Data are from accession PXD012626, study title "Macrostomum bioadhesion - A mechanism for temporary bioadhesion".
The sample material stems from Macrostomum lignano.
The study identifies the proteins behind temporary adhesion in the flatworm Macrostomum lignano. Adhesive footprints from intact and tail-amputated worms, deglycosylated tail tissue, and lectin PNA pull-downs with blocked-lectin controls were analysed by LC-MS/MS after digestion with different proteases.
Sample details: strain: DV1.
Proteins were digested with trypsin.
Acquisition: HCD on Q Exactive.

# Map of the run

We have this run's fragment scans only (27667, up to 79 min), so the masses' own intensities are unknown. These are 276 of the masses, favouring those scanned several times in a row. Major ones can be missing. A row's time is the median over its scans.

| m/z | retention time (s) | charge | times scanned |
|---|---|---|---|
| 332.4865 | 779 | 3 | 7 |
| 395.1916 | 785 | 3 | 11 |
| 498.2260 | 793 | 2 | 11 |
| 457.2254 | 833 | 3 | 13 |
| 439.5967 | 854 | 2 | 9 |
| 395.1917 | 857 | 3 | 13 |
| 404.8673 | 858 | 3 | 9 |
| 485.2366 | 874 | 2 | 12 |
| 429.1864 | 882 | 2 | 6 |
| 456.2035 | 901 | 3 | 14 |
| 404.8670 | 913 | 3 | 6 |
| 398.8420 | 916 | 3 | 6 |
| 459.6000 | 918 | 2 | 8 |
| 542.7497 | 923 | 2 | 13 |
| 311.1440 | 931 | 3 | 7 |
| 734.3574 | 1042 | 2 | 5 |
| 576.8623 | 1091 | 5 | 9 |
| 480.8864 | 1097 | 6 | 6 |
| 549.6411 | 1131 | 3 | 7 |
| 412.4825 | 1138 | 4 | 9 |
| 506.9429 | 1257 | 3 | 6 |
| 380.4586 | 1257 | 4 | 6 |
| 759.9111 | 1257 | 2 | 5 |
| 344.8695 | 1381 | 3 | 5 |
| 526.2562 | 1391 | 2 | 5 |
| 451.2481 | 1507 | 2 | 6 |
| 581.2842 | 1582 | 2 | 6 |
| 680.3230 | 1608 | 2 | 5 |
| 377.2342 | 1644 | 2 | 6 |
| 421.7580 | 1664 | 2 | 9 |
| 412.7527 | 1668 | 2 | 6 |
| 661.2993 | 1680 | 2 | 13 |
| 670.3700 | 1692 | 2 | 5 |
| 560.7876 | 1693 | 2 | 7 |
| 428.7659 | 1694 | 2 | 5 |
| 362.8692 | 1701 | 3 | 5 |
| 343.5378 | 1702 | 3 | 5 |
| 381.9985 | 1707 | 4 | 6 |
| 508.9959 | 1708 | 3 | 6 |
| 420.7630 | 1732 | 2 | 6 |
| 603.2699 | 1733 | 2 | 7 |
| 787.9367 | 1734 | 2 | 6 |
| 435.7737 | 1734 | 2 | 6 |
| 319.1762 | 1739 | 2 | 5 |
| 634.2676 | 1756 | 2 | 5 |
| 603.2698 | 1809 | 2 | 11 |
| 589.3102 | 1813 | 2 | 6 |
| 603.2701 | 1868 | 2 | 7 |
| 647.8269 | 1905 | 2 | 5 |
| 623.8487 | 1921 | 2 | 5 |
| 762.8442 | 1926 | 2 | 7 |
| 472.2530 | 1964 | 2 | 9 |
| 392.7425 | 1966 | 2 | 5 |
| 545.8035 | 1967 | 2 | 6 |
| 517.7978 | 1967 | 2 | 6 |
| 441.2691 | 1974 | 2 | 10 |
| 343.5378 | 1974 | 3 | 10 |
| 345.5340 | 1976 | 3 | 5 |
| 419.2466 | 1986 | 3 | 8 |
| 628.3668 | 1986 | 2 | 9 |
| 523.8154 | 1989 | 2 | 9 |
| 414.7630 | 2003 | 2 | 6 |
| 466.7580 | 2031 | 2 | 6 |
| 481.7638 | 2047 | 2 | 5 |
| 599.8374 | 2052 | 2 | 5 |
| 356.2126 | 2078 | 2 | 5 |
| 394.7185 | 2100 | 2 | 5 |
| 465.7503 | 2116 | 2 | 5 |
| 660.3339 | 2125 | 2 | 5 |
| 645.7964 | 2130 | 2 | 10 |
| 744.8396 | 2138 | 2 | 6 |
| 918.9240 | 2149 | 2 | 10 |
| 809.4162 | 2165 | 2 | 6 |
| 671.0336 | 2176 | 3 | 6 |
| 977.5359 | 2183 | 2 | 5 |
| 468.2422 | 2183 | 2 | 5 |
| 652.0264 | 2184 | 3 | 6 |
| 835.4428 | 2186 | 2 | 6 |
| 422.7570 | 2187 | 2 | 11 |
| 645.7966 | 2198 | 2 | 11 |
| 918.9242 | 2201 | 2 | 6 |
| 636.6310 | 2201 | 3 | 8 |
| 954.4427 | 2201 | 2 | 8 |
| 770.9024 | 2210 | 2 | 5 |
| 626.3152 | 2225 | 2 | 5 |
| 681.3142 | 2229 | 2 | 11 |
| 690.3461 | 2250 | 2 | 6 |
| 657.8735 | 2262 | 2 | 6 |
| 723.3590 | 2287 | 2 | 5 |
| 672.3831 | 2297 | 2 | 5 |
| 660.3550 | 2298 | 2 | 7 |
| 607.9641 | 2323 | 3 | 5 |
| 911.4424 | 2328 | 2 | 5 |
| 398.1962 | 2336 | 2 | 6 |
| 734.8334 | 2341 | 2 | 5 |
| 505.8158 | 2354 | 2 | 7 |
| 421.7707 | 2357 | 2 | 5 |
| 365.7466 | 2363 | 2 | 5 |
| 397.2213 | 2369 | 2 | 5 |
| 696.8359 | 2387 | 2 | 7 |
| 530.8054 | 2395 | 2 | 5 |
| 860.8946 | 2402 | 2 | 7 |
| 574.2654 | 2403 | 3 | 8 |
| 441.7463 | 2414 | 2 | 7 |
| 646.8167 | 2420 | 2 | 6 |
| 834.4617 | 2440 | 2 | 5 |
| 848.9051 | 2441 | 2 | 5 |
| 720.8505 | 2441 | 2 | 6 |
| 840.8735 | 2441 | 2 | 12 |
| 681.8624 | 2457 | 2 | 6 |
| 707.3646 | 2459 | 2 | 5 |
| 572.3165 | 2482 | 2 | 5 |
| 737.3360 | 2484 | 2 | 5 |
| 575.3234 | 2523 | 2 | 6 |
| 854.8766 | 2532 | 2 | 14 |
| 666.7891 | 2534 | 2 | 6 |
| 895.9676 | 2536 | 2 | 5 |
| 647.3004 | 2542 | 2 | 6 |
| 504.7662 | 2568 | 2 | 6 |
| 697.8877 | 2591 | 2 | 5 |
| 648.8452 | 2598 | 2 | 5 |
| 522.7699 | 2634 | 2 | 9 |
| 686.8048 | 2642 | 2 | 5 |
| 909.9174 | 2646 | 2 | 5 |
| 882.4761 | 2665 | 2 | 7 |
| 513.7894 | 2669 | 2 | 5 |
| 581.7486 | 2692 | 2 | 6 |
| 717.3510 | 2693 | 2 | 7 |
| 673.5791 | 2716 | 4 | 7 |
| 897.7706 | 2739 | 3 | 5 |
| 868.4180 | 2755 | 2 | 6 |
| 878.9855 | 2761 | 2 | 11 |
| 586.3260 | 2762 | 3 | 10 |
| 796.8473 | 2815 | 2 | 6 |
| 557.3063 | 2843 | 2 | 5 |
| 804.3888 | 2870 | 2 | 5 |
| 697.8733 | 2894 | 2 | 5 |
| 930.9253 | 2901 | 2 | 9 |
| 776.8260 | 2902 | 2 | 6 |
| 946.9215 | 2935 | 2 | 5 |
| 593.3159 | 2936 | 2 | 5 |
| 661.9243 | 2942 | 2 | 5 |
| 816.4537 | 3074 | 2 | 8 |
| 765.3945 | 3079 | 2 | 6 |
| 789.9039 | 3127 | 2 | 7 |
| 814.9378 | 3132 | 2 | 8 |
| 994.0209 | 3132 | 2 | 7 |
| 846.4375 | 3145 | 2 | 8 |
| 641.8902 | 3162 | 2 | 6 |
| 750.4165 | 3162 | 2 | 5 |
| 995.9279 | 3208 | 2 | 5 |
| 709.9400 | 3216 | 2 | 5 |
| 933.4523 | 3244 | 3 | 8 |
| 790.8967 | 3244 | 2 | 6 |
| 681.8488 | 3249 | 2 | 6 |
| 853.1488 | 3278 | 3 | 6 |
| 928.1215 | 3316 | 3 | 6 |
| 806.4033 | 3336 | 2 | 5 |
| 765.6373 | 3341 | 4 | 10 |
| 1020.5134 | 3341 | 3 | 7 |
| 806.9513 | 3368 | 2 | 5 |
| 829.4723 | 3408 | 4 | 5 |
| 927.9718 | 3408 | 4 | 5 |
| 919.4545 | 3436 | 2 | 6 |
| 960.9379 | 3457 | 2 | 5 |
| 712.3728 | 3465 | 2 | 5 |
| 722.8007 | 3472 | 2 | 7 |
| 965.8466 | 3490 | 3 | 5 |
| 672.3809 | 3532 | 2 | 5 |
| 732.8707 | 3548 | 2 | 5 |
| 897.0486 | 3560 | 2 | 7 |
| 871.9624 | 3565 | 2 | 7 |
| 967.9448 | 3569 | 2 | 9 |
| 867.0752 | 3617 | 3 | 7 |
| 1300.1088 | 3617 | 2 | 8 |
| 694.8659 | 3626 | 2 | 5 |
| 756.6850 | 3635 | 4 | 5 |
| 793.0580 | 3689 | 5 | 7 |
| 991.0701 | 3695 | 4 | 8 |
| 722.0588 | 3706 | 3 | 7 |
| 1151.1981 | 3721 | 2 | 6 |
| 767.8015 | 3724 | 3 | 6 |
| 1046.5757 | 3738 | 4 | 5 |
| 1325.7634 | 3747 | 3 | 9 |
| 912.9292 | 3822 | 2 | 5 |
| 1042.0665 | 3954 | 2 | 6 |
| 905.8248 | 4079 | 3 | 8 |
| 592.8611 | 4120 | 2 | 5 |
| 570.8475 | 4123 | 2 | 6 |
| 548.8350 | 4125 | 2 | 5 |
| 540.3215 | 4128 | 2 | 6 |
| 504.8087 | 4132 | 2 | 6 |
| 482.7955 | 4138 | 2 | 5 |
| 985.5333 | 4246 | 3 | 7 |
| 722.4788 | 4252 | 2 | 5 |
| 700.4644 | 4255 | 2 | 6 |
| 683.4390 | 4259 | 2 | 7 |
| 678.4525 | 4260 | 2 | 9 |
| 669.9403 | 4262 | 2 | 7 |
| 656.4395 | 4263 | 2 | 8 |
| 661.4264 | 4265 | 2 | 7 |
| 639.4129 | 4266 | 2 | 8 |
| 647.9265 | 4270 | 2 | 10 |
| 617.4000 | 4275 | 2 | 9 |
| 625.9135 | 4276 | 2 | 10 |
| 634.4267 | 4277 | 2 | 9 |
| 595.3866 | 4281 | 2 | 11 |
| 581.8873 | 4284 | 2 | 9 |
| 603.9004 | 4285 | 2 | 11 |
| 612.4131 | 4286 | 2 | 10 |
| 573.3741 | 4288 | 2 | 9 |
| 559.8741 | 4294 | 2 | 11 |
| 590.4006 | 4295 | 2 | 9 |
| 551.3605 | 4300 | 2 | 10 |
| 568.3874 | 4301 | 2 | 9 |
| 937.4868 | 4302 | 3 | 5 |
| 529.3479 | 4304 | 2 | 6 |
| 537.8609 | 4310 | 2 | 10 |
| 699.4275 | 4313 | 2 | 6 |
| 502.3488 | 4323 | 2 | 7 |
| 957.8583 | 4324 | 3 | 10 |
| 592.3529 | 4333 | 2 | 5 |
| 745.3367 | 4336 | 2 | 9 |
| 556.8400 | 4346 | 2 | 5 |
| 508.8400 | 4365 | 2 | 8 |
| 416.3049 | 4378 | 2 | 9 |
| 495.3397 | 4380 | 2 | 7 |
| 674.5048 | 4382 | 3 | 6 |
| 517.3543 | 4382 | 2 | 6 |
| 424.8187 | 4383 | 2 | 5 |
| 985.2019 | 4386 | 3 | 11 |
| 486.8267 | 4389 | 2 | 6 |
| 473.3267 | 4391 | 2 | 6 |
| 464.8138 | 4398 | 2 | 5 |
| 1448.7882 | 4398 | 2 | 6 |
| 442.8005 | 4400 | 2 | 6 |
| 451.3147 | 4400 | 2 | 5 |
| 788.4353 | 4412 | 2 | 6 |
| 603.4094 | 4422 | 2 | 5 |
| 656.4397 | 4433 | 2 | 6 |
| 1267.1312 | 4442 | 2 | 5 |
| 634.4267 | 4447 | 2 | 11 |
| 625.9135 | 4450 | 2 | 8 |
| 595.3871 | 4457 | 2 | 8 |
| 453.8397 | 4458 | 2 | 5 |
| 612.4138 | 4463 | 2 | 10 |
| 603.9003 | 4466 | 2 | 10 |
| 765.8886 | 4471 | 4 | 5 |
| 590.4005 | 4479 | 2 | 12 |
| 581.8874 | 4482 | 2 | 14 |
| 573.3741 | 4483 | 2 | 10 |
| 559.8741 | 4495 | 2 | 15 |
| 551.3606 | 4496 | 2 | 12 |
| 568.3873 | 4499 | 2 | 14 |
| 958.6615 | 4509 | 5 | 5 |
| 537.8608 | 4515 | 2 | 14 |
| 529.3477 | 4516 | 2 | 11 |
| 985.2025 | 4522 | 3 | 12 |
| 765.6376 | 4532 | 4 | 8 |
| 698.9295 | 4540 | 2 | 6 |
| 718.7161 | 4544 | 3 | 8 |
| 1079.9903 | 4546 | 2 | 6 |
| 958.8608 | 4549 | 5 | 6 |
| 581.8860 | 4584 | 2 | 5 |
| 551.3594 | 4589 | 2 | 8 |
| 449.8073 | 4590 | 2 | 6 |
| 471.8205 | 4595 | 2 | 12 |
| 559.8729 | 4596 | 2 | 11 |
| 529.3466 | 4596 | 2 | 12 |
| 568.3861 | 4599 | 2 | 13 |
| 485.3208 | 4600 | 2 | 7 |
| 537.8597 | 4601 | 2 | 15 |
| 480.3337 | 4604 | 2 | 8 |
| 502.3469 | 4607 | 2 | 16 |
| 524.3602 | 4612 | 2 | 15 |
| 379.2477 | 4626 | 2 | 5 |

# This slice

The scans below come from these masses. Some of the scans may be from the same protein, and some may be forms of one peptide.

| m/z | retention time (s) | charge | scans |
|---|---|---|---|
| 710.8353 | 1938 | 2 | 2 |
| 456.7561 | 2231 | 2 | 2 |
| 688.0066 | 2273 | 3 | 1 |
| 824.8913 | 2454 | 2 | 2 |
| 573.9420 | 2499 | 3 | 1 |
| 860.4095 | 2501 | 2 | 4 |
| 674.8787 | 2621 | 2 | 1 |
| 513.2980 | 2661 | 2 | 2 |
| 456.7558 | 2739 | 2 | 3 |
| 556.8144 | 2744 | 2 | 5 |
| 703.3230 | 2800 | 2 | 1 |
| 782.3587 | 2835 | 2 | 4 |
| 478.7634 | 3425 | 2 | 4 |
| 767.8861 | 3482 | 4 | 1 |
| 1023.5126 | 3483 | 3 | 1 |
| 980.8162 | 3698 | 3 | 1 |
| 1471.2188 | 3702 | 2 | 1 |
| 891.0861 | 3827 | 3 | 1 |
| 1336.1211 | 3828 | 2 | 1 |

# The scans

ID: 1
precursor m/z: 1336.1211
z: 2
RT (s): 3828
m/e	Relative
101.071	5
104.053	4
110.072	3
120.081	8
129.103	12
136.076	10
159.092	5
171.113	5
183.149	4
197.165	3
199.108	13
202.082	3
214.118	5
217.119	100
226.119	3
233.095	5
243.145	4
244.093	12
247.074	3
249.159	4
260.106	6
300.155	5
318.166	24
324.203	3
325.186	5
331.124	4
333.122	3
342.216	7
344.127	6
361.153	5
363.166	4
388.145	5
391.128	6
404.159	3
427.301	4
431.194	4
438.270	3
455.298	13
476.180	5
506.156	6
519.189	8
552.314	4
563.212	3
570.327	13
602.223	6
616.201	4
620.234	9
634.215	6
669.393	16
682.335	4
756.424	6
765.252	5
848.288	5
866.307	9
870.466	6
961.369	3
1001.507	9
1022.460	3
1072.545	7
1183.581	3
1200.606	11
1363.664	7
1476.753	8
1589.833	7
Fragment matches: 217.119 [y2 +PT]; 318.166 [y3 +T]; 243.145 [b2 +KN]; 342.216 [b3 +V]; 455.298 [b4 +I]; 570.327 [b5 +D]; 669.393 [b6 +V]; 756.424 [b7 +S]; 870.466 [b8 +N]; 1001.507 [b9 +M]; 1072.545 [b10 +A]; 1200.606 [b11 +Q]; 1363.664 [b12 +Y]; 682.335 [b12^2+]; 1476.753 [b13 +L]; 1589.833 [b14 +I]; 199.108 [y2-H2O]; 300.155 [y3-H2O]; 431.194 [y4-H2O]; 226.119 [b2-NH3]; 324.203 [b3-H2O]; 325.186 [b3-NH3]; 438.270 [b4-NH3]; 552.314 [b5-H2O]; 1183.581 [b11-NH3]; 427.301 [a4]; 202.082 [SN internal]; 214.118 [NV internal]; 233.095 [MT internal]; 244.093 [DQ internal]; 247.074 [DM internal]; 260.106 [QM internal]; 331.124 [SDQ internal]; 333.122 [SNM internal]; 361.153 [QMT internal]; 363.166 [AQY internal]; 388.145 [GSDQ internal]; 391.128 [DMGS internal]; 404.159 [SNMA internal]; 476.180 [DQMT internal]; 101.071 [imm Q]; 104.053 [imm M]; 136.076 [imm Y]
Proposed peptide: KNVIDVSNMAQYLIDMGSDQMTPT
Reliability: 0.99

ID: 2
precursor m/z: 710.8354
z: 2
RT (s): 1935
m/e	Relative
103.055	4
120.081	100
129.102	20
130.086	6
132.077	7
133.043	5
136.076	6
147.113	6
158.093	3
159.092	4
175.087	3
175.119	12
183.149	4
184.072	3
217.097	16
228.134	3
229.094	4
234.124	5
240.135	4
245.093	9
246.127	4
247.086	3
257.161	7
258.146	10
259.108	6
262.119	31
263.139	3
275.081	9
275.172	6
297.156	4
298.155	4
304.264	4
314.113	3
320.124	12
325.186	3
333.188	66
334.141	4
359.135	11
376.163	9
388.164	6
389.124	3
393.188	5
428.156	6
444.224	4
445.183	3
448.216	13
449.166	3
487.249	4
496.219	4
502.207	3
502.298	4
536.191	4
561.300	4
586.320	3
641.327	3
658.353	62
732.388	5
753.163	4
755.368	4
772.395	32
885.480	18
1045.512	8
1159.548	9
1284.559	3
Fragment matches: 175.119 [y1 +R]; 333.188 [y3 +GT]; 448.216 [y4 +D]; 561.300 [y5 +I]; 658.353 [y6 +P]; 772.395 [y7 +N]; 885.480 [y8 +L]; 1045.512 [y9 +C[Carbamidomethyl]]; 1159.548 [y10 +N]; 262.119 [b2 +FN]; 376.163 [b3 +N]; 536.191 [b4 +C[Carbamidomethyl]]; 158.093 [y1-NH3]; 641.327 [y6-NH3]; 755.368 [y7-NH3]; 245.093 [b2-NH3]; 359.135 [b3-NH3]; 234.124 [a2]; 228.134 [LN internal]; 229.094 [NN internal]; 247.086 [NC[Carbamidomethyl]-CO internal]; 275.081 [NC[Carbamidomethyl] internal]; 325.186 [LNP internal]; 388.164 [NC[Carbamidomethyl]L internal]; 389.124 [NNC[Carbamidomethyl] internal]; 502.207 [NNC[Carbamidomethyl]L internal]; 120.081 [imm F]; 133.043 [imm C(cam)]
Proposed peptide: FNNC[Carbamidomethyl]LNPIDGTR
Reliability: 0.99

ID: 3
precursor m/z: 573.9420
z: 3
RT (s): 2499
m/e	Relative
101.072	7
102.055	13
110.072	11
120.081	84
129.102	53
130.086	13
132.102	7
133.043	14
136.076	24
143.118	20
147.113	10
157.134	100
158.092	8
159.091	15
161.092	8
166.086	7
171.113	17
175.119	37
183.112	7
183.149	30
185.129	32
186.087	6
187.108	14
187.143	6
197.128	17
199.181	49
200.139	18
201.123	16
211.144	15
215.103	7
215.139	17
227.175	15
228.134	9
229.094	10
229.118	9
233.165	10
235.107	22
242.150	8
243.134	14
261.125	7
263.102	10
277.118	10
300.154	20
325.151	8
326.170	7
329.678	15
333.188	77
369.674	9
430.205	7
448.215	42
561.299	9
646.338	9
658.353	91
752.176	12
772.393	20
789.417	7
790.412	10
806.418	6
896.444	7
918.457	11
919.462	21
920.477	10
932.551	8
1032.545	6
Compared with scan 2, the neutral mass is about 299.15 Da heavier. The peaks in common include scan 2's y1, y3, y4, y5, y6 and y7.
Fragment matches: 175.119 [y1 +R]; 333.188 [y3 +GT]; 448.215 [y4 +D]; 561.299 [y5 +I]; 658.353 [y6 +P]; 329.678 [y6^2+]; 772.393 [y7 +N]; 185.129 [b2 +AI]; 300.154 [b3 +D]; 158.092 [y1-NH3]; 430.205 [y4-H2O]; 157.134 [a2]; 183.149 [PI-CO internal]; 200.139 [LN-CO internal]; 201.123 [ID-CO internal]; 211.144 [PI internal]; 228.134 [LN internal]; 229.094 [NN internal]; 229.118 [ID internal]; 235.107 [DF-CO internal]; 263.102 [DF internal]; 326.170 [PID internal]; 120.081 [imm F]; 133.043 [imm C(cam)]
Proposed peptide: AIDFNNC[Carbamidomethyl]LNPIDGTR
Reliability: 0.99

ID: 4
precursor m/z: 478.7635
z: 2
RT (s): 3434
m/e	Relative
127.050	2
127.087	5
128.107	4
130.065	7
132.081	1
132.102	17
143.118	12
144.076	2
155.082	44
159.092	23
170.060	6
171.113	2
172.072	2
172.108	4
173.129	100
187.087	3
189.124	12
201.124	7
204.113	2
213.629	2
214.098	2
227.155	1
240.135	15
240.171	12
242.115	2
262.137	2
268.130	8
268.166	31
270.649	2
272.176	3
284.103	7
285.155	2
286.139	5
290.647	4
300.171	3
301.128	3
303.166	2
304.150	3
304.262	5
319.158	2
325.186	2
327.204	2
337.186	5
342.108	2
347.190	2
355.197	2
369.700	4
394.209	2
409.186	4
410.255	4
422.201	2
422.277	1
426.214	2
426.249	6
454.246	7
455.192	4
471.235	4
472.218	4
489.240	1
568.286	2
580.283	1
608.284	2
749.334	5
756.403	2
Fragment matches: 132.102 [y1 +L]; 189.124 [y2 +G]; 303.166 [y3 +N]; 489.240 [y4 +W]; 756.403 [y7 +PGI]; 201.124 [b2 +SL]; 355.197 [b4 +PG]; 171.113 [y2-H2O]; 285.155 [y3-H2O]; 286.139 [y3-NH3]; 471.235 [y4-H2O]; 472.218 [y4-NH3]; 337.186 [b4-H2O]; 173.129 [a2]; 327.204 [a4]; 127.087 [PG-CO internal]; 144.076 [NG-CO internal]; 155.082 [PG internal]; 172.072 [NG internal]; 268.166 [LPG internal]; 272.176 [IW-CO internal]; 300.171 [IW internal]; 301.128 [WN internal]; 454.246 [PGIW internal]; 568.286 [PGIWN internal]; 159.092 [imm W]
Proposed peptide: SLPGIWNGL
Reliability: 0.99

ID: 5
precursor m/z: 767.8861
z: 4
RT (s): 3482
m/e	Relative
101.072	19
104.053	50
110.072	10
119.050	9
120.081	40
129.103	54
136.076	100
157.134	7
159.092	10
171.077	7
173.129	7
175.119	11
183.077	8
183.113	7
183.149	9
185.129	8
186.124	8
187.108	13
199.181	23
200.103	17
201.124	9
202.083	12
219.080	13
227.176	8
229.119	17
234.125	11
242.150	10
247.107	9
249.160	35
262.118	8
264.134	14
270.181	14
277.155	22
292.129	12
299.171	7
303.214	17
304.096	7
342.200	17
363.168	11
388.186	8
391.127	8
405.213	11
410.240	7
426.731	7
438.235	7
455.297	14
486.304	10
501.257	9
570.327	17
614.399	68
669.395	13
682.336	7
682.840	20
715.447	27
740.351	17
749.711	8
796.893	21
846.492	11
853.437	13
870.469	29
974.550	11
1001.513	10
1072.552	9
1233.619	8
Against scan 1, the neutral mass is about 397.29 Da heavier. The peaks in common include scan 1's b4, b5, b6, b8, b9, b10 and b12^2+. Shifted by that mass: scan 1's y2 to 614.399 (y5 here), y3 to 715.447 (y6 here).
Fragment matches: 303.214 [y2 +RK]; 614.399 [y5 +PTI]; 715.447 [y6 +T]; 846.492 [y7 +M]; 974.550 [y8 +Q]; 1233.619 [y11 +GSD]; 682.840 [y12^2+ +M]; 740.351 [y13^2+ +D]; 796.893 [y14^2+ +I]; 853.437 [y15^2+ +L]; 455.297 [b4]; 570.327 [b5 +D]; 669.395 [b6 +V]; 870.469 [b8 +SN]; 1001.513 [b9 +M]; 501.257 [b9^2+]; 1072.552 [b10 +A]; 682.336 [b12^2+ +QY]; 129.103 [y1-H2O]; 277.155 [b5-NH3^2+]; 426.731 [b8-H2O^2+]; 187.108 [VS internal]; 199.181 [LI-CO internal]; 200.103 [AQ internal]; 201.124 [ID-CO internal]; 202.083 [SN internal]; 227.176 [LI internal]; 229.119 [ID internal]; 264.134 [QY-CO internal]; 292.129 [QY internal]; 304.096 [DMG internal]; 363.168 [AQY internal]; 391.127 [DMGS internal]; 405.213 [QYL internal]; 101.072 [imm Q]; 104.053 [imm M]; 136.076 [imm Y]
Proposed peptide: KNVIDVSNMAQYLIDMGSDQMTPTIRK
Reliability: 0.99

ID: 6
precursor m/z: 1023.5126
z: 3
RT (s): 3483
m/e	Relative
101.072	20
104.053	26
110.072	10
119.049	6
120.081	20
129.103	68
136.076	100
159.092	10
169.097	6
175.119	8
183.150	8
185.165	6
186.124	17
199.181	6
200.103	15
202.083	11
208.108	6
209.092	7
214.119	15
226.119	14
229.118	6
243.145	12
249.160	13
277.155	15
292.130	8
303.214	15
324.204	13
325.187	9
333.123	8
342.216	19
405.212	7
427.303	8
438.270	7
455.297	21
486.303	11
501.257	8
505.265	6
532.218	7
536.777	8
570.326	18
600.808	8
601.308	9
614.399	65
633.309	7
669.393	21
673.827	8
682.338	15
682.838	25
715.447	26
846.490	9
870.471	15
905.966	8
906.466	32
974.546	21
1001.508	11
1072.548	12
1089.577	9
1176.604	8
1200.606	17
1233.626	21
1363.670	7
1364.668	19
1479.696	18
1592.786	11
Same neutral mass as scan 5, in a different charge state and at about the same time. Recurring here: that scan's b12^2+, y2, y5, y6, y7, y8, y11 and y12^2+.
Fragment matches: 303.214 [y2 +RK]; 614.399 [y5 +PTI]; 715.447 [y6 +T]; 846.490 [y7 +M]; 974.546 [y8 +Q]; 1089.577 [y9 +D]; 1176.604 [y10 +S]; 1233.626 [y11 +G]; 1364.668 [y12 +M]; 682.838 [y12^2+]; 1479.696 [y13 +D]; 1592.786 [y14 +I]; 243.145 [b2 +KN]; 342.216 [b3 +V]; 455.297 [b4 +I]; 570.326 [b5 +D]; 669.393 [b6 +V]; 870.471 [b8 +SN]; 1001.508 [b9 +M]; 501.257 [b9^2+]; 1072.548 [b10 +A]; 536.777 [b10^2+]; 1200.606 [b11 +Q]; 600.808 [b11^2+]; 1363.670 [b12 +Y]; 682.338 [b12^2+]; 129.103 [y1-H2O]; 226.119 [b2-NH3]; 324.204 [b3-H2O]; 325.187 [b3-NH3]; 438.270 [b4-NH3]; 277.155 [b5-NH3^2+]; 673.827 [b12-NH3^2+]; 427.303 [a4]; 186.124 [NV-CO internal]; 200.103 [AQ internal]; 202.083 [SN internal]; 214.119 [NV internal]; 229.118 [ID internal]; 292.130 [QY internal]; 333.123 [SNM internal]; 405.212 [QYL internal]; 505.265 [YLID internal]; 101.072 [imm Q]; 104.053 [imm M]; 136.076 [imm Y]; 601.308 [b11^2+ isotope]
Proposed peptide: KNVIDVSNMAQYLIDMGSDQMTPTIRK
Reliability: 0.99

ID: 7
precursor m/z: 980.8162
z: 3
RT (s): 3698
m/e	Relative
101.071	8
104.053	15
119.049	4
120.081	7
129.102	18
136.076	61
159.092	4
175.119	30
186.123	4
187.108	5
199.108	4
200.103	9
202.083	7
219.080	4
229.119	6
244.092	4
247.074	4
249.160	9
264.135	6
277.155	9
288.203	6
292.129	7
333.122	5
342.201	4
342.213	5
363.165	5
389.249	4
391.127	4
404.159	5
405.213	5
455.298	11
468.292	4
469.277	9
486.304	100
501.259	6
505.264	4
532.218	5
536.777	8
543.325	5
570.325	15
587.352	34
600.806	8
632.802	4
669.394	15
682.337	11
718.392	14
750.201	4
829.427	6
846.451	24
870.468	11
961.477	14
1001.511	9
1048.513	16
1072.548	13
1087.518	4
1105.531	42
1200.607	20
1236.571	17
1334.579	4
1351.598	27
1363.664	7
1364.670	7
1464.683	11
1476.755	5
Compared with scan 5, this peptide measures about 128.09 Da lighter. The peaks in common include scan 5's b4, b5, b6, b8, b9, b9^2+, b10 and b12^2+. Moved by the same mass: that scan's y5 to 486.304 (y4 here), y6 to 587.352 (y5 here), y7 to 718.392 (y6 here), y8 to 846.451 (y7 here), y11 to 1105.531 (y10 here).
Fragment matches: 175.119 [y1 +R]; 288.203 [y2 +I]; 389.249 [y3 +T]; 486.304 [y4 +P]; 587.352 [y5 +T]; 718.392 [y6 +M]; 846.451 [y7 +Q]; 961.477 [y8 +D]; 1048.513 [y9 +S]; 1105.531 [y10 +G]; 1236.571 [y11 +M]; 1351.598 [y12 +D]; 1464.683 [y13 +I]; 342.213 [b3 +KNV]; 455.298 [b4 +I]; 570.325 [b5 +D]; 669.394 [b6 +V]; 870.468 [b8 +SN]; 1001.511 [b9 +M]; 501.259 [b9^2+]; 1072.548 [b10 +A]; 536.777 [b10^2+]; 1200.607 [b11 +Q]; 600.806 [b11^2+]; 1363.664 [b12 +Y]; 682.337 [b12^2+]; 1476.755 [b13 +L]; 186.123 [y3-H2O^2+]; 468.292 [y4-H2O]; 469.277 [y4-NH3]; 829.427 [y7-NH3]; 1087.518 [y10-H2O]; 1334.579 [y12-NH3]; 277.155 [b5-NH3^2+]; 187.108 [VS internal]; 199.108 [TP internal]; 200.103 [AQ internal]; 202.083 [SN internal]; 219.080 [DM-CO internal]; 229.119 [ID internal]; 244.092 [DQ internal]; 247.074 [DM internal]; 264.135 [QY-CO internal]; 292.129 [QY internal]; 333.122 [SNM internal]; 342.201 [LID internal]; 363.165 [AQY internal]; 391.127 [DMGS internal]; 404.159 [SNMA internal]; 405.213 [QYL internal]; 505.264 [YLID internal]; 101.071 [imm Q]; 104.053 [imm M]; 136.076 [imm Y]; 1364.670 [b12 isotope]
Proposed peptide: KNVIDVSNMAQYLIDMGSDQMTPTIR
Reliability: 0.99

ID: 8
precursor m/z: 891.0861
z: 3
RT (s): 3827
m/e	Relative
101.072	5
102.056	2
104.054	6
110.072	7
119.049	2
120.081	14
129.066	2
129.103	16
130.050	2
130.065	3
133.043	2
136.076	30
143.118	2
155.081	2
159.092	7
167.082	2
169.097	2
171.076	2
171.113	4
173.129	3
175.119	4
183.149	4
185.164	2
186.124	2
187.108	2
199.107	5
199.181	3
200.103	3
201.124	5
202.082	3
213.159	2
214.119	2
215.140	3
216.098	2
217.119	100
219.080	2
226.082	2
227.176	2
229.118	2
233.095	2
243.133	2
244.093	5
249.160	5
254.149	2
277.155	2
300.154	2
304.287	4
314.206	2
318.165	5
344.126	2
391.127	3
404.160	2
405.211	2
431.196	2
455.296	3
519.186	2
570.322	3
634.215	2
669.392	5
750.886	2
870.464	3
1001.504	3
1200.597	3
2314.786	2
The same neutral mass as scan 1, at another charge and at about the same time. The peaks in common include that scan's b4, b5, b6, b8, b9, b11, y2 and y3.
Fragment matches: 217.119 [y2 +PT]; 318.165 [y3 +T]; 455.296 [b4]; 570.322 [b5 +D]; 669.392 [b6 +V]; 870.464 [b8 +SN]; 1001.504 [b9 +M]; 1200.597 [b11 +AQ]; 102.056 [y1-H2O]; 199.107 [y2-H2O]; 300.154 [y3-H2O]; 431.196 [y4-H2O]; 277.155 [b5-NH3^2+]; 169.097 [VS-H2O internal]; 185.164 [VI-CO internal]; 186.124 [NV-CO internal]; 187.108 [VS internal]; 199.181 [LI-CO internal]; 200.103 [AQ internal]; 201.124 [ID-CO internal]; 202.082 [SN internal]; 213.159 [VI internal]; 214.119 [NV internal]; 216.098 [DQ-CO internal]; 227.176 [LI internal]; 229.118 [ID internal]; 233.095 [MT internal]; 244.093 [DQ internal]; 391.127 [DMGS internal]; 404.160 [SNMA internal]; 405.211 [QYL internal]; 101.072 [imm Q]; 104.054 [imm M]; 136.076 [imm Y]
Proposed peptide: KNVIDVSNMAQYLIDMGSDQMTPT
Reliability: 0.90

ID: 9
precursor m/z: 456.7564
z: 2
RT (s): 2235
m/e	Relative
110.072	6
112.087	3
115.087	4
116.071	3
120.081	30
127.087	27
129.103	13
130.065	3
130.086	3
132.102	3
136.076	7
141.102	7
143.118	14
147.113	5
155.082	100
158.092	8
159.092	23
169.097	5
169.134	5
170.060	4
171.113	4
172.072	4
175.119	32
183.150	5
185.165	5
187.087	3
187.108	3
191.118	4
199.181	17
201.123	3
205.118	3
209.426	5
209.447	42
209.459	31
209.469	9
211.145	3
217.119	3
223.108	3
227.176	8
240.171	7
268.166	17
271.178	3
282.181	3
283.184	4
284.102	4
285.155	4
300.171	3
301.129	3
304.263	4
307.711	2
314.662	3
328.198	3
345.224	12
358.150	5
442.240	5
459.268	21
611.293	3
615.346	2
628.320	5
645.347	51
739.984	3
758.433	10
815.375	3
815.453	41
Fragment matches: 175.119 [y1 +R]; 345.224 [y3 +GL]; 459.268 [y4 +N]; 645.347 [y5 +W]; 758.433 [y6 +I]; 815.453 [y7 +G]; 155.082 [b2 +PG]; 268.166 [b3 +I]; 158.092 [y1-NH3]; 271.178 [y2-NH3]; 328.198 [y3-NH3]; 442.240 [y4-NH3]; 628.320 [y5-NH3]; 314.662 [y5-NH3^2+]; 127.087 [a2]; 240.171 [a3]; 143.118 [GI-CO internal]; 171.113 [GI internal]; 172.072 [NG internal]; 285.155 [NGL internal]; 300.171 [IW internal]; 301.129 [WN internal]; 358.150 [WNG internal]; 112.087 [imm R-NH3]; 159.092 [imm W]
Proposed peptide: PGIWNGLR
Reliability: 0.99

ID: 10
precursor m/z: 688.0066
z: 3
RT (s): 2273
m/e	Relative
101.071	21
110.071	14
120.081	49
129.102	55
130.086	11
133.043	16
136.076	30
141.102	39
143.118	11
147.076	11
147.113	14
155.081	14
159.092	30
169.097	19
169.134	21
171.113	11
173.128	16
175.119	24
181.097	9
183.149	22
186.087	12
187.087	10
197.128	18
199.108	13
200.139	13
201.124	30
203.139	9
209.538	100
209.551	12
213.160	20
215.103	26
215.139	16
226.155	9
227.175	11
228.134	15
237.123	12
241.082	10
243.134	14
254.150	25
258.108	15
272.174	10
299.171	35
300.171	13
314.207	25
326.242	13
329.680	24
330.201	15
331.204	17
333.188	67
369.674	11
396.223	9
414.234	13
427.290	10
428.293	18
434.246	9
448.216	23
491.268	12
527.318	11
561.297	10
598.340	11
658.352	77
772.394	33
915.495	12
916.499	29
Compared with scan 3, the neutral mass is about 342.19 Da heavier. The peaks in common include scan 3's y1, y3, y4, y5, y6, y6^2+ and y7. Shifted by that mass: scan 3's b2 to 527.318 (b5 here).
Fragment matches: 175.119 [y1 +R]; 333.188 [y3 +GT]; 448.216 [y4 +D]; 561.297 [y5 +I]; 658.352 [y6 +P]; 329.680 [y6^2+]; 772.394 [y7 +N]; 215.103 [b2 +VD]; 414.234 [b4 +KA]; 527.318 [b5 +I]; 396.223 [b4-H2O]; 199.108 [b4-NH3^2+]; 120.081 [imm F]; 133.043 [imm C(cam)]
Proposed peptide: VDKAIDFNNC[Carbamidomethyl]LNPIDGTR
Reliability: 0.99

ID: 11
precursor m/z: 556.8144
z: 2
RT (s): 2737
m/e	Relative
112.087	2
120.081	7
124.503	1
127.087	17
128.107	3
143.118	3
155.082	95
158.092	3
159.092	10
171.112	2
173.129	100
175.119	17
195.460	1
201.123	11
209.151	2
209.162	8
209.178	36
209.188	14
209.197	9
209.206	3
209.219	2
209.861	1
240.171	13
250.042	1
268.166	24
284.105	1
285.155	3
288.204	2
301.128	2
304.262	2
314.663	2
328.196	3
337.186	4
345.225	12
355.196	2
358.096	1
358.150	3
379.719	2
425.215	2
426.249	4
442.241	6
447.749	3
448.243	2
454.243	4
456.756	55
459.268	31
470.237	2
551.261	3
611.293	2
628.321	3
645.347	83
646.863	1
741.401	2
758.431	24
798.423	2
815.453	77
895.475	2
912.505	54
Compared with scan 4, the neutral mass is about 156.10 Da heavier. Recurring here: scan 4's b2 and b4. Moved by the same mass: that scan's y1 to 288.204 (y2 here), y2 to 345.225 (y3 here), y3 to 459.268 (y4 here), y4 to 645.347 (y5 here), y7 to 912.505 (y8 here).
Fragment matches: 175.119 [y1 +R]; 288.204 [y2 +L]; 345.225 [y3 +G]; 459.268 [y4 +N]; 645.347 [y5 +W]; 758.431 [y6 +I]; 379.719 [y6^2+]; 815.453 [y7 +G]; 912.505 [y8 +P]; 456.756 [y8^2+]; 201.123 [b2 +SL]; 355.196 [b4 +PG]; 158.092 [y1-NH3]; 328.196 [y3-NH3]; 442.241 [y4-NH3]; 628.321 [y5-NH3]; 314.663 [y5-NH3^2+]; 741.401 [y6-NH3]; 798.423 [y7-NH3]; 895.475 [y8-NH3]; 448.243 [y8-NH3^2+]; 337.186 [b4-H2O]; 173.129 [a2]; 127.087 [PG-CO internal]; 143.118 [GI-CO internal]; 155.082 [PG internal]; 171.112 [GI internal]; 268.166 [LPG internal]; 285.155 [NGL internal]; 301.128 [WN internal]; 358.150 [WNG internal]; 454.243 [PGIW internal]; 112.087 [imm R-NH3]; 159.092 [imm W]
Proposed peptide: SLPGIWNGLR
Reliability: 0.99

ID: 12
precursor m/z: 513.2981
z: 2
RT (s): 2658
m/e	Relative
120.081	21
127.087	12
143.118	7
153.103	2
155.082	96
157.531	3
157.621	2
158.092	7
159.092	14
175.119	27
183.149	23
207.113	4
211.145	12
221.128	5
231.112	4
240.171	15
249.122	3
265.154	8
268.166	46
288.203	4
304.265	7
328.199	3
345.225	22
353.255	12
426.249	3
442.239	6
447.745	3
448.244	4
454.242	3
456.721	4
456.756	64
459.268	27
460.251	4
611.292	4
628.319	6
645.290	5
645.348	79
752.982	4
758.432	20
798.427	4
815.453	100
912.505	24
Against scan 11, this peptide measures about 87.03 Da lighter. The peaks in common include that scan's y2, y3, y4, y5, y6, y7, y8 and y8^2+. Moved by the same mass: scan 11's b4 to 268.166 (b3 here).
Fragment matches: 175.119 [y1 +R]; 288.203 [y2 +L]; 345.225 [y3 +G]; 459.268 [y4 +N]; 645.348 [y5 +W]; 758.432 [y6 +I]; 815.453 [y7 +G]; 912.505 [y8 +P]; 456.756 [y8^2+]; 211.145 [b2 +LP]; 268.166 [b3 +G]; 158.092 [y1-NH3]; 328.199 [y3-NH3]; 442.239 [y4-NH3]; 628.319 [y5-NH3]; 798.427 [y7-NH3]; 448.244 [y8-NH3^2+]; 183.149 [a2]; 240.171 [a3]; 127.087 [PG-CO internal]; 155.082 [PG internal]; 454.242 [PGIW internal]; 159.092 [imm W]
Proposed peptide: LPGIWNGLR
Reliability: 0.99

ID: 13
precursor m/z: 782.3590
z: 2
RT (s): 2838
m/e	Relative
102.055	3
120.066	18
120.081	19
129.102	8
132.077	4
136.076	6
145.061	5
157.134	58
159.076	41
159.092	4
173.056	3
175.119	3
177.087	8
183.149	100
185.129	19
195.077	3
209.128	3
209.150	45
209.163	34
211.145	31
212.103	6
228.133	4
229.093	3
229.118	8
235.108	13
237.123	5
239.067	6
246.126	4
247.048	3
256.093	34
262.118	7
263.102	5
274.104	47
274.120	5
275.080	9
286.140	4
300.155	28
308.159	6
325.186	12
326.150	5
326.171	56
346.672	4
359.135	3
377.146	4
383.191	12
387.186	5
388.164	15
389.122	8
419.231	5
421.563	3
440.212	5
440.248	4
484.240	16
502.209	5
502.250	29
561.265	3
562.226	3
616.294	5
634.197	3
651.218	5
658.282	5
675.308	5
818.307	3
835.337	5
Compared with scan 3, this peptide measures about 156.10 Da lighter. Recurring here: scan 3's b2 and b3. Moved by the same mass: scan 3's y3 to 177.087 (y2 here), y6 to 502.250 (y5 here), y7 to 616.294 (y6 here).
Fragment matches: 120.066 [y1 +T]; 177.087 [y2 +G]; 502.250 [y5 +PID]; 616.294 [y6 +N]; 185.129 [b2 +AI]; 300.155 [b3 +D]; 561.265 [b5 +FN]; 675.308 [b6 +N]; 835.337 [b7 +C[Carbamidomethyl]]; 102.055 [y1-H2O]; 159.076 [y2-H2O]; 274.104 [y3-H2O]; 387.186 [y4-H2O]; 484.240 [y5-H2O]; 658.282 [b6-NH3]; 818.307 [b7-NH3]; 157.134 [a2]; 286.140 [IDG internal]; 325.186 [LNP internal]; 326.171 [PID internal]; 377.146 [DFN internal]; 383.191 [PIDG internal]; 388.164 [NC[Carbamidomethyl]L internal]; 389.122 [NNC[Carbamidomethyl] internal]; 440.212 [NPID internal]; 502.209 [NNC[Carbamidomethyl]L internal]; 120.081 [imm F]
Proposed peptide: AIDFNNC[Carbamidomethyl]LNPIDGT
Reliability: 0.99

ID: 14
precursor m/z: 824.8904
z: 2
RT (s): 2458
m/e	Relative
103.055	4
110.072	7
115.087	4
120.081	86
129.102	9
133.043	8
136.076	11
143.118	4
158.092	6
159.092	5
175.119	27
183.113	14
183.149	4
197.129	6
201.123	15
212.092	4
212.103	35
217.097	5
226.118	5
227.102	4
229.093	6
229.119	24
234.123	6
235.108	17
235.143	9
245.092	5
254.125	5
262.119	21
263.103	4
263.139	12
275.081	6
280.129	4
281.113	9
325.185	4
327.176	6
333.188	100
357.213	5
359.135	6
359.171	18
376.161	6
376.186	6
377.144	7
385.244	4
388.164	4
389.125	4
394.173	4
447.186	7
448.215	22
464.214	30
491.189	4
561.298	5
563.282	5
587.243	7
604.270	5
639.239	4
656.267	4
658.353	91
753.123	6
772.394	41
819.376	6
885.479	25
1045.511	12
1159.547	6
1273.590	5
Against scan 3, this peptide measures about 71.04 Da lighter. Shared peaks include that scan's y1, y3, y4, y5, y6 and y7. Moved by the same mass: that scan's b3 to 229.119 (b2 here).
Fragment matches: 175.119 [y1 +R]; 333.188 [y3 +GT]; 448.215 [y4 +D]; 561.298 [y5 +I]; 658.353 [y6 +P]; 772.394 [y7 +N]; 885.479 [y8 +L]; 1045.511 [y9 +C[Carbamidomethyl]]; 1159.547 [y10 +N]; 1273.590 [y11 +N]; 229.119 [b2 +ID]; 376.186 [b3 +F]; 604.270 [b5 +NN]; 158.092 [y1-NH3]; 587.243 [b5-NH3]; 201.123 [a2]; 212.103 [NP internal]; 229.093 [NN internal]; 234.123 [FN-CO internal]; 235.108 [DF-CO internal]; 262.119 [FN internal]; 263.103 [DF internal]; 275.081 [NC[Carbamidomethyl] internal]; 325.185 [LNP internal]; 376.161 [FNN internal]; 377.144 [DFN internal]; 388.164 [NC[Carbamidomethyl]L internal]; 389.125 [NNC[Carbamidomethyl] internal]; 491.189 [DFNN internal]; 120.081 [imm F]; 133.043 [imm C(cam)]
Proposed peptide: IDFNNC[Carbamidomethyl]LNPIDGTR
Reliability: 0.99

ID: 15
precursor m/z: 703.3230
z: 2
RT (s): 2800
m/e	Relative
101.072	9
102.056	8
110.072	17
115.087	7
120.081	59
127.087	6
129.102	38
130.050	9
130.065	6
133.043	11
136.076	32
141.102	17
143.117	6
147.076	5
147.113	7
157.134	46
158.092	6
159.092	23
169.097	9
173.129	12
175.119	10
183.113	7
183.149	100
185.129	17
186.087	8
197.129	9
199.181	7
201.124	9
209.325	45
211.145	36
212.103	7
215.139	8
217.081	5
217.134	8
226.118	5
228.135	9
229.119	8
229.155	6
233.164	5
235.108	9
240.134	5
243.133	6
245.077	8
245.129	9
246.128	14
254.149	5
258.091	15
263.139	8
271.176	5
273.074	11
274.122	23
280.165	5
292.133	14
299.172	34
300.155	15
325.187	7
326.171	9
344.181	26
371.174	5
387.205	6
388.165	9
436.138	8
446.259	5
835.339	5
Against scan 13, this peptide measures about 158.07 Da lighter. Shared peaks include that scan's b2, b3 and b7. Moved by the same mass: scan 13's y5 to 344.181 (y3 here).
Fragment matches: 344.181 [y3 +PID]; 185.129 [b2 +AI]; 300.155 [b3 +D]; 835.339 [b7]; 229.119 [y2-H2O]; 326.171 [y3-H2O]; 157.134 [a2]; 325.187 [LNP internal]; 388.165 [NC[Carbamidomethyl]L internal]; 120.081 [imm F]; 133.043 [imm C(cam)]
Proposed peptide: AIDFNNC[Carbamidomethyl]LNPID
Reliability: 0.55

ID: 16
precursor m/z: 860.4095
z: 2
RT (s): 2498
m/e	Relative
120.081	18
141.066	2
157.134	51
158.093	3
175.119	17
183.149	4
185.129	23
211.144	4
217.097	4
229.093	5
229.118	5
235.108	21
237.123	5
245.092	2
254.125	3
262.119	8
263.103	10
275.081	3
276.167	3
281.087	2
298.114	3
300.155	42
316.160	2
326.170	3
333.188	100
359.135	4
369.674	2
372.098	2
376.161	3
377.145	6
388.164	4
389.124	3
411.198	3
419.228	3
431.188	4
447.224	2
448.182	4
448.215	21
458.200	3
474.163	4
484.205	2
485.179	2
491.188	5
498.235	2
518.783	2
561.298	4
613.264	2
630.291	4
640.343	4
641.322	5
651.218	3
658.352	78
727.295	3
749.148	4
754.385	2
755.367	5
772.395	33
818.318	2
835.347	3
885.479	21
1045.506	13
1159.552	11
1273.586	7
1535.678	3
Same neutral mass as scan 3, in a different charge state and at about the same time. The peaks in common include scan 3's b2, b3, y1, y3, y4, y5, y6 and y7.
Fragment matches: 175.119 [y1 +R]; 276.167 [y2 +T]; 333.188 [y3 +G]; 448.215 [y4 +D]; 561.298 [y5 +I]; 658.352 [y6 +P]; 772.395 [y7 +N]; 885.479 [y8 +L]; 1045.506 [y9 +C[Carbamidomethyl]]; 1159.552 [y10 +N]; 1273.586 [y11 +N]; 1535.678 [y13 +DF]; 185.129 [b2 +AI]; 300.155 [b3 +D]; 447.224 [b4 +F]; 835.347 [b7 +NNC[Carbamidomethyl]]; 158.093 [y1-NH3]; 316.160 [y3-NH3]; 431.188 [y4-NH3]; 640.343 [y6-H2O]; 641.322 [y6-NH3]; 754.385 [y7-H2O]; 755.367 [y7-NH3]; 818.318 [b7-NH3]; 157.134 [a2]; 419.228 [a4]; 183.149 [PI-CO internal]; 211.144 [PI internal]; 229.093 [NN internal]; 229.118 [ID internal]; 235.108 [DF-CO internal]; 262.119 [FN internal]; 263.103 [DF internal]; 275.081 [NC[Carbamidomethyl] internal]; 326.170 [PID internal]; 376.161 [FNN internal]; 377.145 [DFN internal]; 388.164 [NC[Carbamidomethyl]L internal]; 389.124 [NNC[Carbamidomethyl] internal]; 491.188 [DFNN internal]; 120.081 [imm F]
Proposed peptide: AIDFNNC[Carbamidomethyl]LNPIDGTR
Reliability: 0.99

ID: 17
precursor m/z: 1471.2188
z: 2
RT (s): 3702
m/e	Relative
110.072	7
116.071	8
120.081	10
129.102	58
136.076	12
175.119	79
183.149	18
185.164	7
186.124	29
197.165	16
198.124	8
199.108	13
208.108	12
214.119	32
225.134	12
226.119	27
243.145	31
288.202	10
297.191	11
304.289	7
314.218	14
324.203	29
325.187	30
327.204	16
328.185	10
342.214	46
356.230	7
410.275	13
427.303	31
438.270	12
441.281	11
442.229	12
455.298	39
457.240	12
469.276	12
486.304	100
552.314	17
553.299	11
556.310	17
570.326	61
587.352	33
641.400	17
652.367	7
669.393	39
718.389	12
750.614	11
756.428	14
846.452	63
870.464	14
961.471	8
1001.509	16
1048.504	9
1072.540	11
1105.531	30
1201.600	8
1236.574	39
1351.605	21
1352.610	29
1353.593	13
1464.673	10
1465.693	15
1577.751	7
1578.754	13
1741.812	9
Fragment matches: 175.119 [y1 +R]; 288.202 [y2 +I]; 486.304 [y4 +PT]; 587.352 [y5 +T]; 718.389 [y6 +M]; 846.452 [y7 +Q]; 961.471 [y8 +D]; 1048.504 [y9 +S]; 1105.531 [y10 +G]; 1236.574 [y11 +M]; 1351.605 [y12 +D]; 1464.673 [y13 +I]; 1577.751 [y14 +L]; 243.145 [b2 +KN]; 342.214 [b3 +V]; 455.298 [b4 +I]; 570.326 [b5 +D]; 669.393 [b6 +V]; 756.428 [b7 +S]; 870.464 [b8 +N]; 1001.509 [b9 +M]; 1072.540 [b10 +A]; 469.276 [y4-NH3]; 225.134 [b2-H2O]; 226.119 [b2-NH3]; 324.203 [b3-H2O]; 325.187 [b3-NH3]; 438.270 [b4-NH3]; 552.314 [b5-H2O]; 553.299 [b5-NH3]; 652.367 [b6-NH3]; 314.218 [a3]; 427.303 [a4]; 641.400 [a6]; 186.124 [NV-CO internal]; 199.108 [TP internal]; 214.119 [NV internal]; 327.204 [NVI internal]; 328.185 [VID internal]; 442.229 [NVID internal]; 136.076 [imm Y]; 1352.610 [y12 isotope]; 1578.754 [y14 isotope]
Proposed peptide: KNVIDVSNMAQYLIDMGSDQMTPTIR via the M+1 peak
Reliability: 0.98

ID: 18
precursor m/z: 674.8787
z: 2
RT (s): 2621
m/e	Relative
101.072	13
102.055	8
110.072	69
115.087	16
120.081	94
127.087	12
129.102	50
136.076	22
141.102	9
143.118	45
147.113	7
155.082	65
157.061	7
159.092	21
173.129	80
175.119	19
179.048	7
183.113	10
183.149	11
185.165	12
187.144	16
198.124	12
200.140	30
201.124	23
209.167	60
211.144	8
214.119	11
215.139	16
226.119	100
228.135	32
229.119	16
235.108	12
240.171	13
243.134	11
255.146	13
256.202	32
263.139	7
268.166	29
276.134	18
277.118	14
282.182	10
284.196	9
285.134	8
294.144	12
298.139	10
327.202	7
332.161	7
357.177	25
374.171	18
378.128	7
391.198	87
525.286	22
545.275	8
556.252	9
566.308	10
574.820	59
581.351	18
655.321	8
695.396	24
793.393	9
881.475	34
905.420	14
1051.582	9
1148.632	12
Against scan 11, this peptide measures about 236.13 Da heavier. The peaks in common include that scan's b2. Shifted by that mass: scan 11's y3 to 581.351 (y5 here), y4 to 695.396 (y6 here), y5 to 881.475 (y7 here), y7 to 1051.582 (y9 here), y8 to 1148.632 (y10 here).
Fragment matches: 255.146 [y2 +HV]; 581.351 [y5 +GLR]; 695.396 [y6 +N]; 881.475 [y7 +W]; 1051.582 [y9 +GI]; 1148.632 [y10 +P]; 574.820 [y10^2+]; 201.124 [b2 +SL]; 566.308 [y10-NH3^2+]; 183.113 [b2-H2O]; 173.129 [a2]; 268.166 [LPG internal]; 110.072 [imm H]; 159.092 [imm W]
Proposed peptide: SLPGIWNGLRHV
Reliability: 0.99

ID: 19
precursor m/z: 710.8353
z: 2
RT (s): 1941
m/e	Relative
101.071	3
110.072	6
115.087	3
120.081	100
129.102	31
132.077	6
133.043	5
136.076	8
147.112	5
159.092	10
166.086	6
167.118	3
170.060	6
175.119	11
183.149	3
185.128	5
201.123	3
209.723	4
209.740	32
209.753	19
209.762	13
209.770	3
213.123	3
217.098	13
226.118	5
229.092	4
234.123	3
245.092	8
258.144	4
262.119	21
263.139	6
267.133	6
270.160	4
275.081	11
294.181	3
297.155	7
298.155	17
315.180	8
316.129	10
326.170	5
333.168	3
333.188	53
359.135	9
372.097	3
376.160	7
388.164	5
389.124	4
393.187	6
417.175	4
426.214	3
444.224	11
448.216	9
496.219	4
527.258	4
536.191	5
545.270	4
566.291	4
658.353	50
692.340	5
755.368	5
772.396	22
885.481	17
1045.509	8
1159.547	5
The same precursor as scan 2 and at about the same time. Recurring here: scan 2's y1, y3, y4, y6, y7, y8, y9 and y10.
Fragment matches: 175.119 [y1 +R]; 333.188 [y3 +GT]; 448.216 [y4 +D]; 658.353 [y6 +PI]; 772.396 [y7 +N]; 885.481 [y8 +L]; 1045.509 [y9 +C[Carbamidomethyl]]; 1159.547 [y10 +N]; 262.119 [b2 +FN]; 376.160 [b3 +N]; 536.191 [b4 +C[Carbamidomethyl]]; 315.180 [y3-H2O]; 755.368 [y7-NH3]; 245.092 [b2-NH3]; 359.135 [b3-NH3]; 234.123 [a2]; 229.092 [NN internal]; 275.081 [NC[Carbamidomethyl] internal]; 326.170 [PID internal]; 388.164 [NC[Carbamidomethyl]L internal]; 389.124 [NNC[Carbamidomethyl] internal]; 120.081 [imm F]; 133.043 [imm C(cam)]
Proposed peptide: FNNC[Carbamidomethyl]LNPIDGTR
Reliability: 0.99

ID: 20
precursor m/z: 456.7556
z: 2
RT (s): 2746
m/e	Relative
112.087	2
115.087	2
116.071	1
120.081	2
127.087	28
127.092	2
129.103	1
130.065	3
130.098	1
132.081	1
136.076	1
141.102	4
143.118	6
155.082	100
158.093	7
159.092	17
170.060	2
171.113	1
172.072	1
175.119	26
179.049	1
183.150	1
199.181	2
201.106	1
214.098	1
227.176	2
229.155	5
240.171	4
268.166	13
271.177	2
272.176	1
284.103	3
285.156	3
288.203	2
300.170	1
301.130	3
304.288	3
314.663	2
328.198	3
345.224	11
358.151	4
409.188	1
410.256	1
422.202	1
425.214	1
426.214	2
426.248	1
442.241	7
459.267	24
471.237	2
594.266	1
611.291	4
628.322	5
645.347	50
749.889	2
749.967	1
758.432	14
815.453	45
The same precursor as scan 9, but 9 min later. Shared peaks include that scan's b2, b3, y1, y3, y4, y5, y6 and y7.
Fragment matches: 175.119 [y1 +R]; 288.203 [y2 +L]; 345.224 [y3 +G]; 459.267 [y4 +N]; 645.347 [y5 +W]; 758.432 [y6 +I]; 815.453 [y7 +G]; 155.082 [b2 +PG]; 268.166 [b3 +I]; 158.093 [y1-NH3]; 271.177 [y2-NH3]; 328.198 [y3-NH3]; 442.241 [y4-NH3]; 628.322 [y5-NH3]; 314.663 [y5-NH3^2+]; 127.087 [a2]; 240.171 [a3]; 143.118 [GI-CO internal]; 171.113 [GI internal]; 172.072 [NG internal]; 272.176 [IW-CO internal]; 285.156 [NGL internal]; 300.170 [IW internal]; 301.130 [WN internal]; 358.151 [WNG internal]; 471.237 [GIWN internal]; 112.087 [imm R-NH3]; 159.092 [imm W]
Proposed peptide: PGIWNGLR
Reliability: 0.99

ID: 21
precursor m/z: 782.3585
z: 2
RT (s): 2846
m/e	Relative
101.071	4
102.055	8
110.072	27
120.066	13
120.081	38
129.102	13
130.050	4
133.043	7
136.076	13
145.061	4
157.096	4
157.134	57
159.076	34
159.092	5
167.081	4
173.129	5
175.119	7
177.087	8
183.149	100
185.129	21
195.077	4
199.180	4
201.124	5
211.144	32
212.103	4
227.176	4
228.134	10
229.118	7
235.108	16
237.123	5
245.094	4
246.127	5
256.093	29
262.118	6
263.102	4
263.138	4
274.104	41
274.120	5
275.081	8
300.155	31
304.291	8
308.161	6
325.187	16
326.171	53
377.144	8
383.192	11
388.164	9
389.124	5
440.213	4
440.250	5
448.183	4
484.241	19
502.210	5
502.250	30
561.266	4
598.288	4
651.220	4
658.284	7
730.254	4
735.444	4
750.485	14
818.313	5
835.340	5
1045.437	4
The same precursor as scan 13 and at about the same time. Recurring here: scan 13's b2, b3, b5, b7, y1, y2 and y5.
Fragment matches: 120.066 [y1 +T]; 177.087 [y2 +G]; 502.250 [y5 +PID]; 185.129 [b2 +AI]; 300.155 [b3 +D]; 561.266 [b5 +FN]; 835.340 [b7 +NC[Carbamidomethyl]]; 102.055 [y1-H2O]; 159.076 [y2-H2O]; 274.104 [y3-H2O]; 484.241 [y5-H2O]; 598.288 [y6-H2O]; 658.284 [b6-NH3]; 818.313 [b7-NH3]; 1045.437 [b9-NH3]; 157.134 [a2]; 325.187 [LNP internal]; 326.171 [PID internal]; 377.144 [DFN internal]; 383.192 [PIDG internal]; 388.164 [NC[Carbamidomethyl]L internal]; 389.124 [NNC[Carbamidomethyl] internal]; 440.213 [NPID internal]; 502.210 [NNC[Carbamidomethyl]L internal]; 120.081 [imm F]; 133.043 [imm C(cam)]
Proposed peptide: AIDFNNC[Carbamidomethyl]LNPIDGT
Reliability: 0.99

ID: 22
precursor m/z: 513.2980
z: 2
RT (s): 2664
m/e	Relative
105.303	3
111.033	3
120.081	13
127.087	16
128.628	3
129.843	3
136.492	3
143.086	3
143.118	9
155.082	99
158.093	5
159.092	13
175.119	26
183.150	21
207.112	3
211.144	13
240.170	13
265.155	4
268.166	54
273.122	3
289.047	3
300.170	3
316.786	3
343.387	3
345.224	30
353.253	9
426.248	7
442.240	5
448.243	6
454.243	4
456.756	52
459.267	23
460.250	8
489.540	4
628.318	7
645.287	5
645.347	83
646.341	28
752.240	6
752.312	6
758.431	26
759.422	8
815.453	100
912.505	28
Same precursor as scan 12 and at about the same time. Shared peaks include that scan's y1, y3, y4, y5, y6, y7, y8 and y8^2+.
Fragment matches: 175.119 [y1 +R]; 345.224 [y3 +GL]; 459.267 [y4 +N]; 645.347 [y5 +W]; 758.431 [y6 +I]; 815.453 [y7 +G]; 912.505 [y8 +P]; 456.756 [y8^2+]; 211.144 [b2 +LP]; 268.166 [b3 +G]; 158.093 [y1-NH3]; 442.240 [y4-NH3]; 628.318 [y5-NH3]; 448.243 [y8-NH3^2+]; 183.150 [a2]; 240.170 [a3]; 127.087 [PG-CO internal]; 155.082 [PG internal]; 300.170 [IW internal]; 454.243 [PGIW internal]; 159.092 [imm W]
Proposed peptide: LPGIWNGLR
Reliability: 0.99

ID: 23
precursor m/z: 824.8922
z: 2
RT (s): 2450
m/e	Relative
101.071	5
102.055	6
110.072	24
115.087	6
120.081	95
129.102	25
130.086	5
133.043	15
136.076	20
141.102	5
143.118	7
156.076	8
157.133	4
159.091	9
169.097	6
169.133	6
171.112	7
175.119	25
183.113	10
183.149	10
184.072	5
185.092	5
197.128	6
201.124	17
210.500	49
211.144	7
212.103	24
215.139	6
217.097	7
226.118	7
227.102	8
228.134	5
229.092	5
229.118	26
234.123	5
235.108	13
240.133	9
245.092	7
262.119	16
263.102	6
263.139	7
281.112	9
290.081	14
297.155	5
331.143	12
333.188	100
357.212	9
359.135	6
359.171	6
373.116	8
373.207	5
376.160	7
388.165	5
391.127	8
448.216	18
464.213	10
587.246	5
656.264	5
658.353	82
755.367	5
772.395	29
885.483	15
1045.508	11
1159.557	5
Same precursor as scan 14 and at about the same time. Shared peaks include scan 14's y1, y3, y4, y6, y7, y8, y9 and y10.
Fragment matches: 175.119 [y1 +R]; 333.188 [y3 +GT]; 448.216 [y4 +D]; 658.353 [y6 +PI]; 772.395 [y7 +N]; 885.483 [y8 +L]; 1045.508 [y9 +C[Carbamidomethyl]]; 1159.557 [y10 +N]; 229.118 [b2 +ID]; 755.367 [y7-NH3]; 587.246 [b5-NH3]; 201.124 [a2]; 183.149 [PI-CO internal]; 211.144 [PI internal]; 212.103 [NP internal]; 228.134 [LN internal]; 229.092 [NN internal]; 234.123 [FN-CO internal]; 235.108 [DF-CO internal]; 262.119 [FN internal]; 263.102 [DF internal]; 376.160 [FNN internal]; 388.165 [NC[Carbamidomethyl]L internal]; 120.081 [imm F]; 133.043 [imm C(cam)]
Proposed peptide: IDFNNC[Carbamidomethyl]LNPIDGTR
Reliability: 0.99

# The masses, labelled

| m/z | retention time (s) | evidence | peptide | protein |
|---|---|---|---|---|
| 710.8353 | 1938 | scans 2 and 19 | FNNC[Carbamidomethyl]LNPIDGTR | VWFD domain-containing protein (A0A1I8JE62) |
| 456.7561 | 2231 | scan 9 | PGIWNGLR | VWFD domain-containing protein (A0A1I8JE62) |
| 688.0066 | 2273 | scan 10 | VDKAIDFNNC[Carbamidomethyl]LNPIDGTR | VWFD domain-containing protein (A0A1I8JE62) |
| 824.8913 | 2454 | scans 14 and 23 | IDFNNC[Carbamidomethyl]LNPIDGTR | VWFD domain-containing protein (A0A1I8JE62) |
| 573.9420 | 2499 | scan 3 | AIDFNNC[Carbamidomethyl]LNPIDGTR | VWFD domain-containing protein (A0A1I8JE62) |
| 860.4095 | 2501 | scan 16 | AIDFNNC[Carbamidomethyl]LNPIDGTR | VWFD domain-containing protein (A0A1I8JE62) |
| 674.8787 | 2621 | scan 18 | SLPGIWNGLRHV | VWFD domain-containing protein (A0A1I8JE62) |
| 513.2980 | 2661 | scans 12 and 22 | LPGIWNGLR | VWFD domain-containing protein (A0A1I8JE62) |
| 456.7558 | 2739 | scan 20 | PGIWNGLR | VWFD domain-containing protein (A0A1I8JE62) |
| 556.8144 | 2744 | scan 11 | SLPGIWNGLR | VWFD domain-containing protein (A0A1I8JE62) |
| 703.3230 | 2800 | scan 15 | AIDFNNC[Carbamidomethyl]LNPID (uncertain) | VWFD domain-containing protein (A0A1I8JE62), if the peptide is right |
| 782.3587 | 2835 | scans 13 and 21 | AIDFNNC[Carbamidomethyl]LNPIDGT | VWFD domain-containing protein (A0A1I8JE62) |
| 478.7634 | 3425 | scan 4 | SLPGIWNGL | VWFD domain-containing protein (A0A1I8JE62) |
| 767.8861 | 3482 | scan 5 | KNVIDVSNMAQYLIDMGSDQMTPTIRK | VWFD domain-containing protein (A0A1I8JE62) |
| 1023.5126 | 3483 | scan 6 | KNVIDVSNMAQYLIDMGSDQMTPTIRK | VWFD domain-containing protein (A0A1I8JE62) |
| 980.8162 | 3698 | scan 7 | KNVIDVSNMAQYLIDMGSDQMTPTIR | VWFD domain-containing protein (A0A1I8JE62) |
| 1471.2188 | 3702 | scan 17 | KNVIDVSNMAQYLIDMGSDQMTPTIR via the M+1 peak | VWFD domain-containing protein (A0A1I8JE62) |
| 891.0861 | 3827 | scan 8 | KNVIDVSNMAQYLIDMGSDQMTPT | VWFD domain-containing protein (A0A1I8JE62) |
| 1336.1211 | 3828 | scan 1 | KNVIDVSNMAQYLIDMGSDQMTPT | VWFD domain-containing protein (A0A1I8JE62) |

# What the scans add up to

- Scans 1, 2, 3, 4, 5, 6, 7, 8, 9, 10, 11, 12, 13, 14, 16, 17, 18, 19, 20, 21, 22 and 23: 13 peptides of VWFD domain-containing protein (A0A1I8JE62). These scans cover residues 213-242 and 252-278 of its 2081 residues. Scan 15 may belong here too.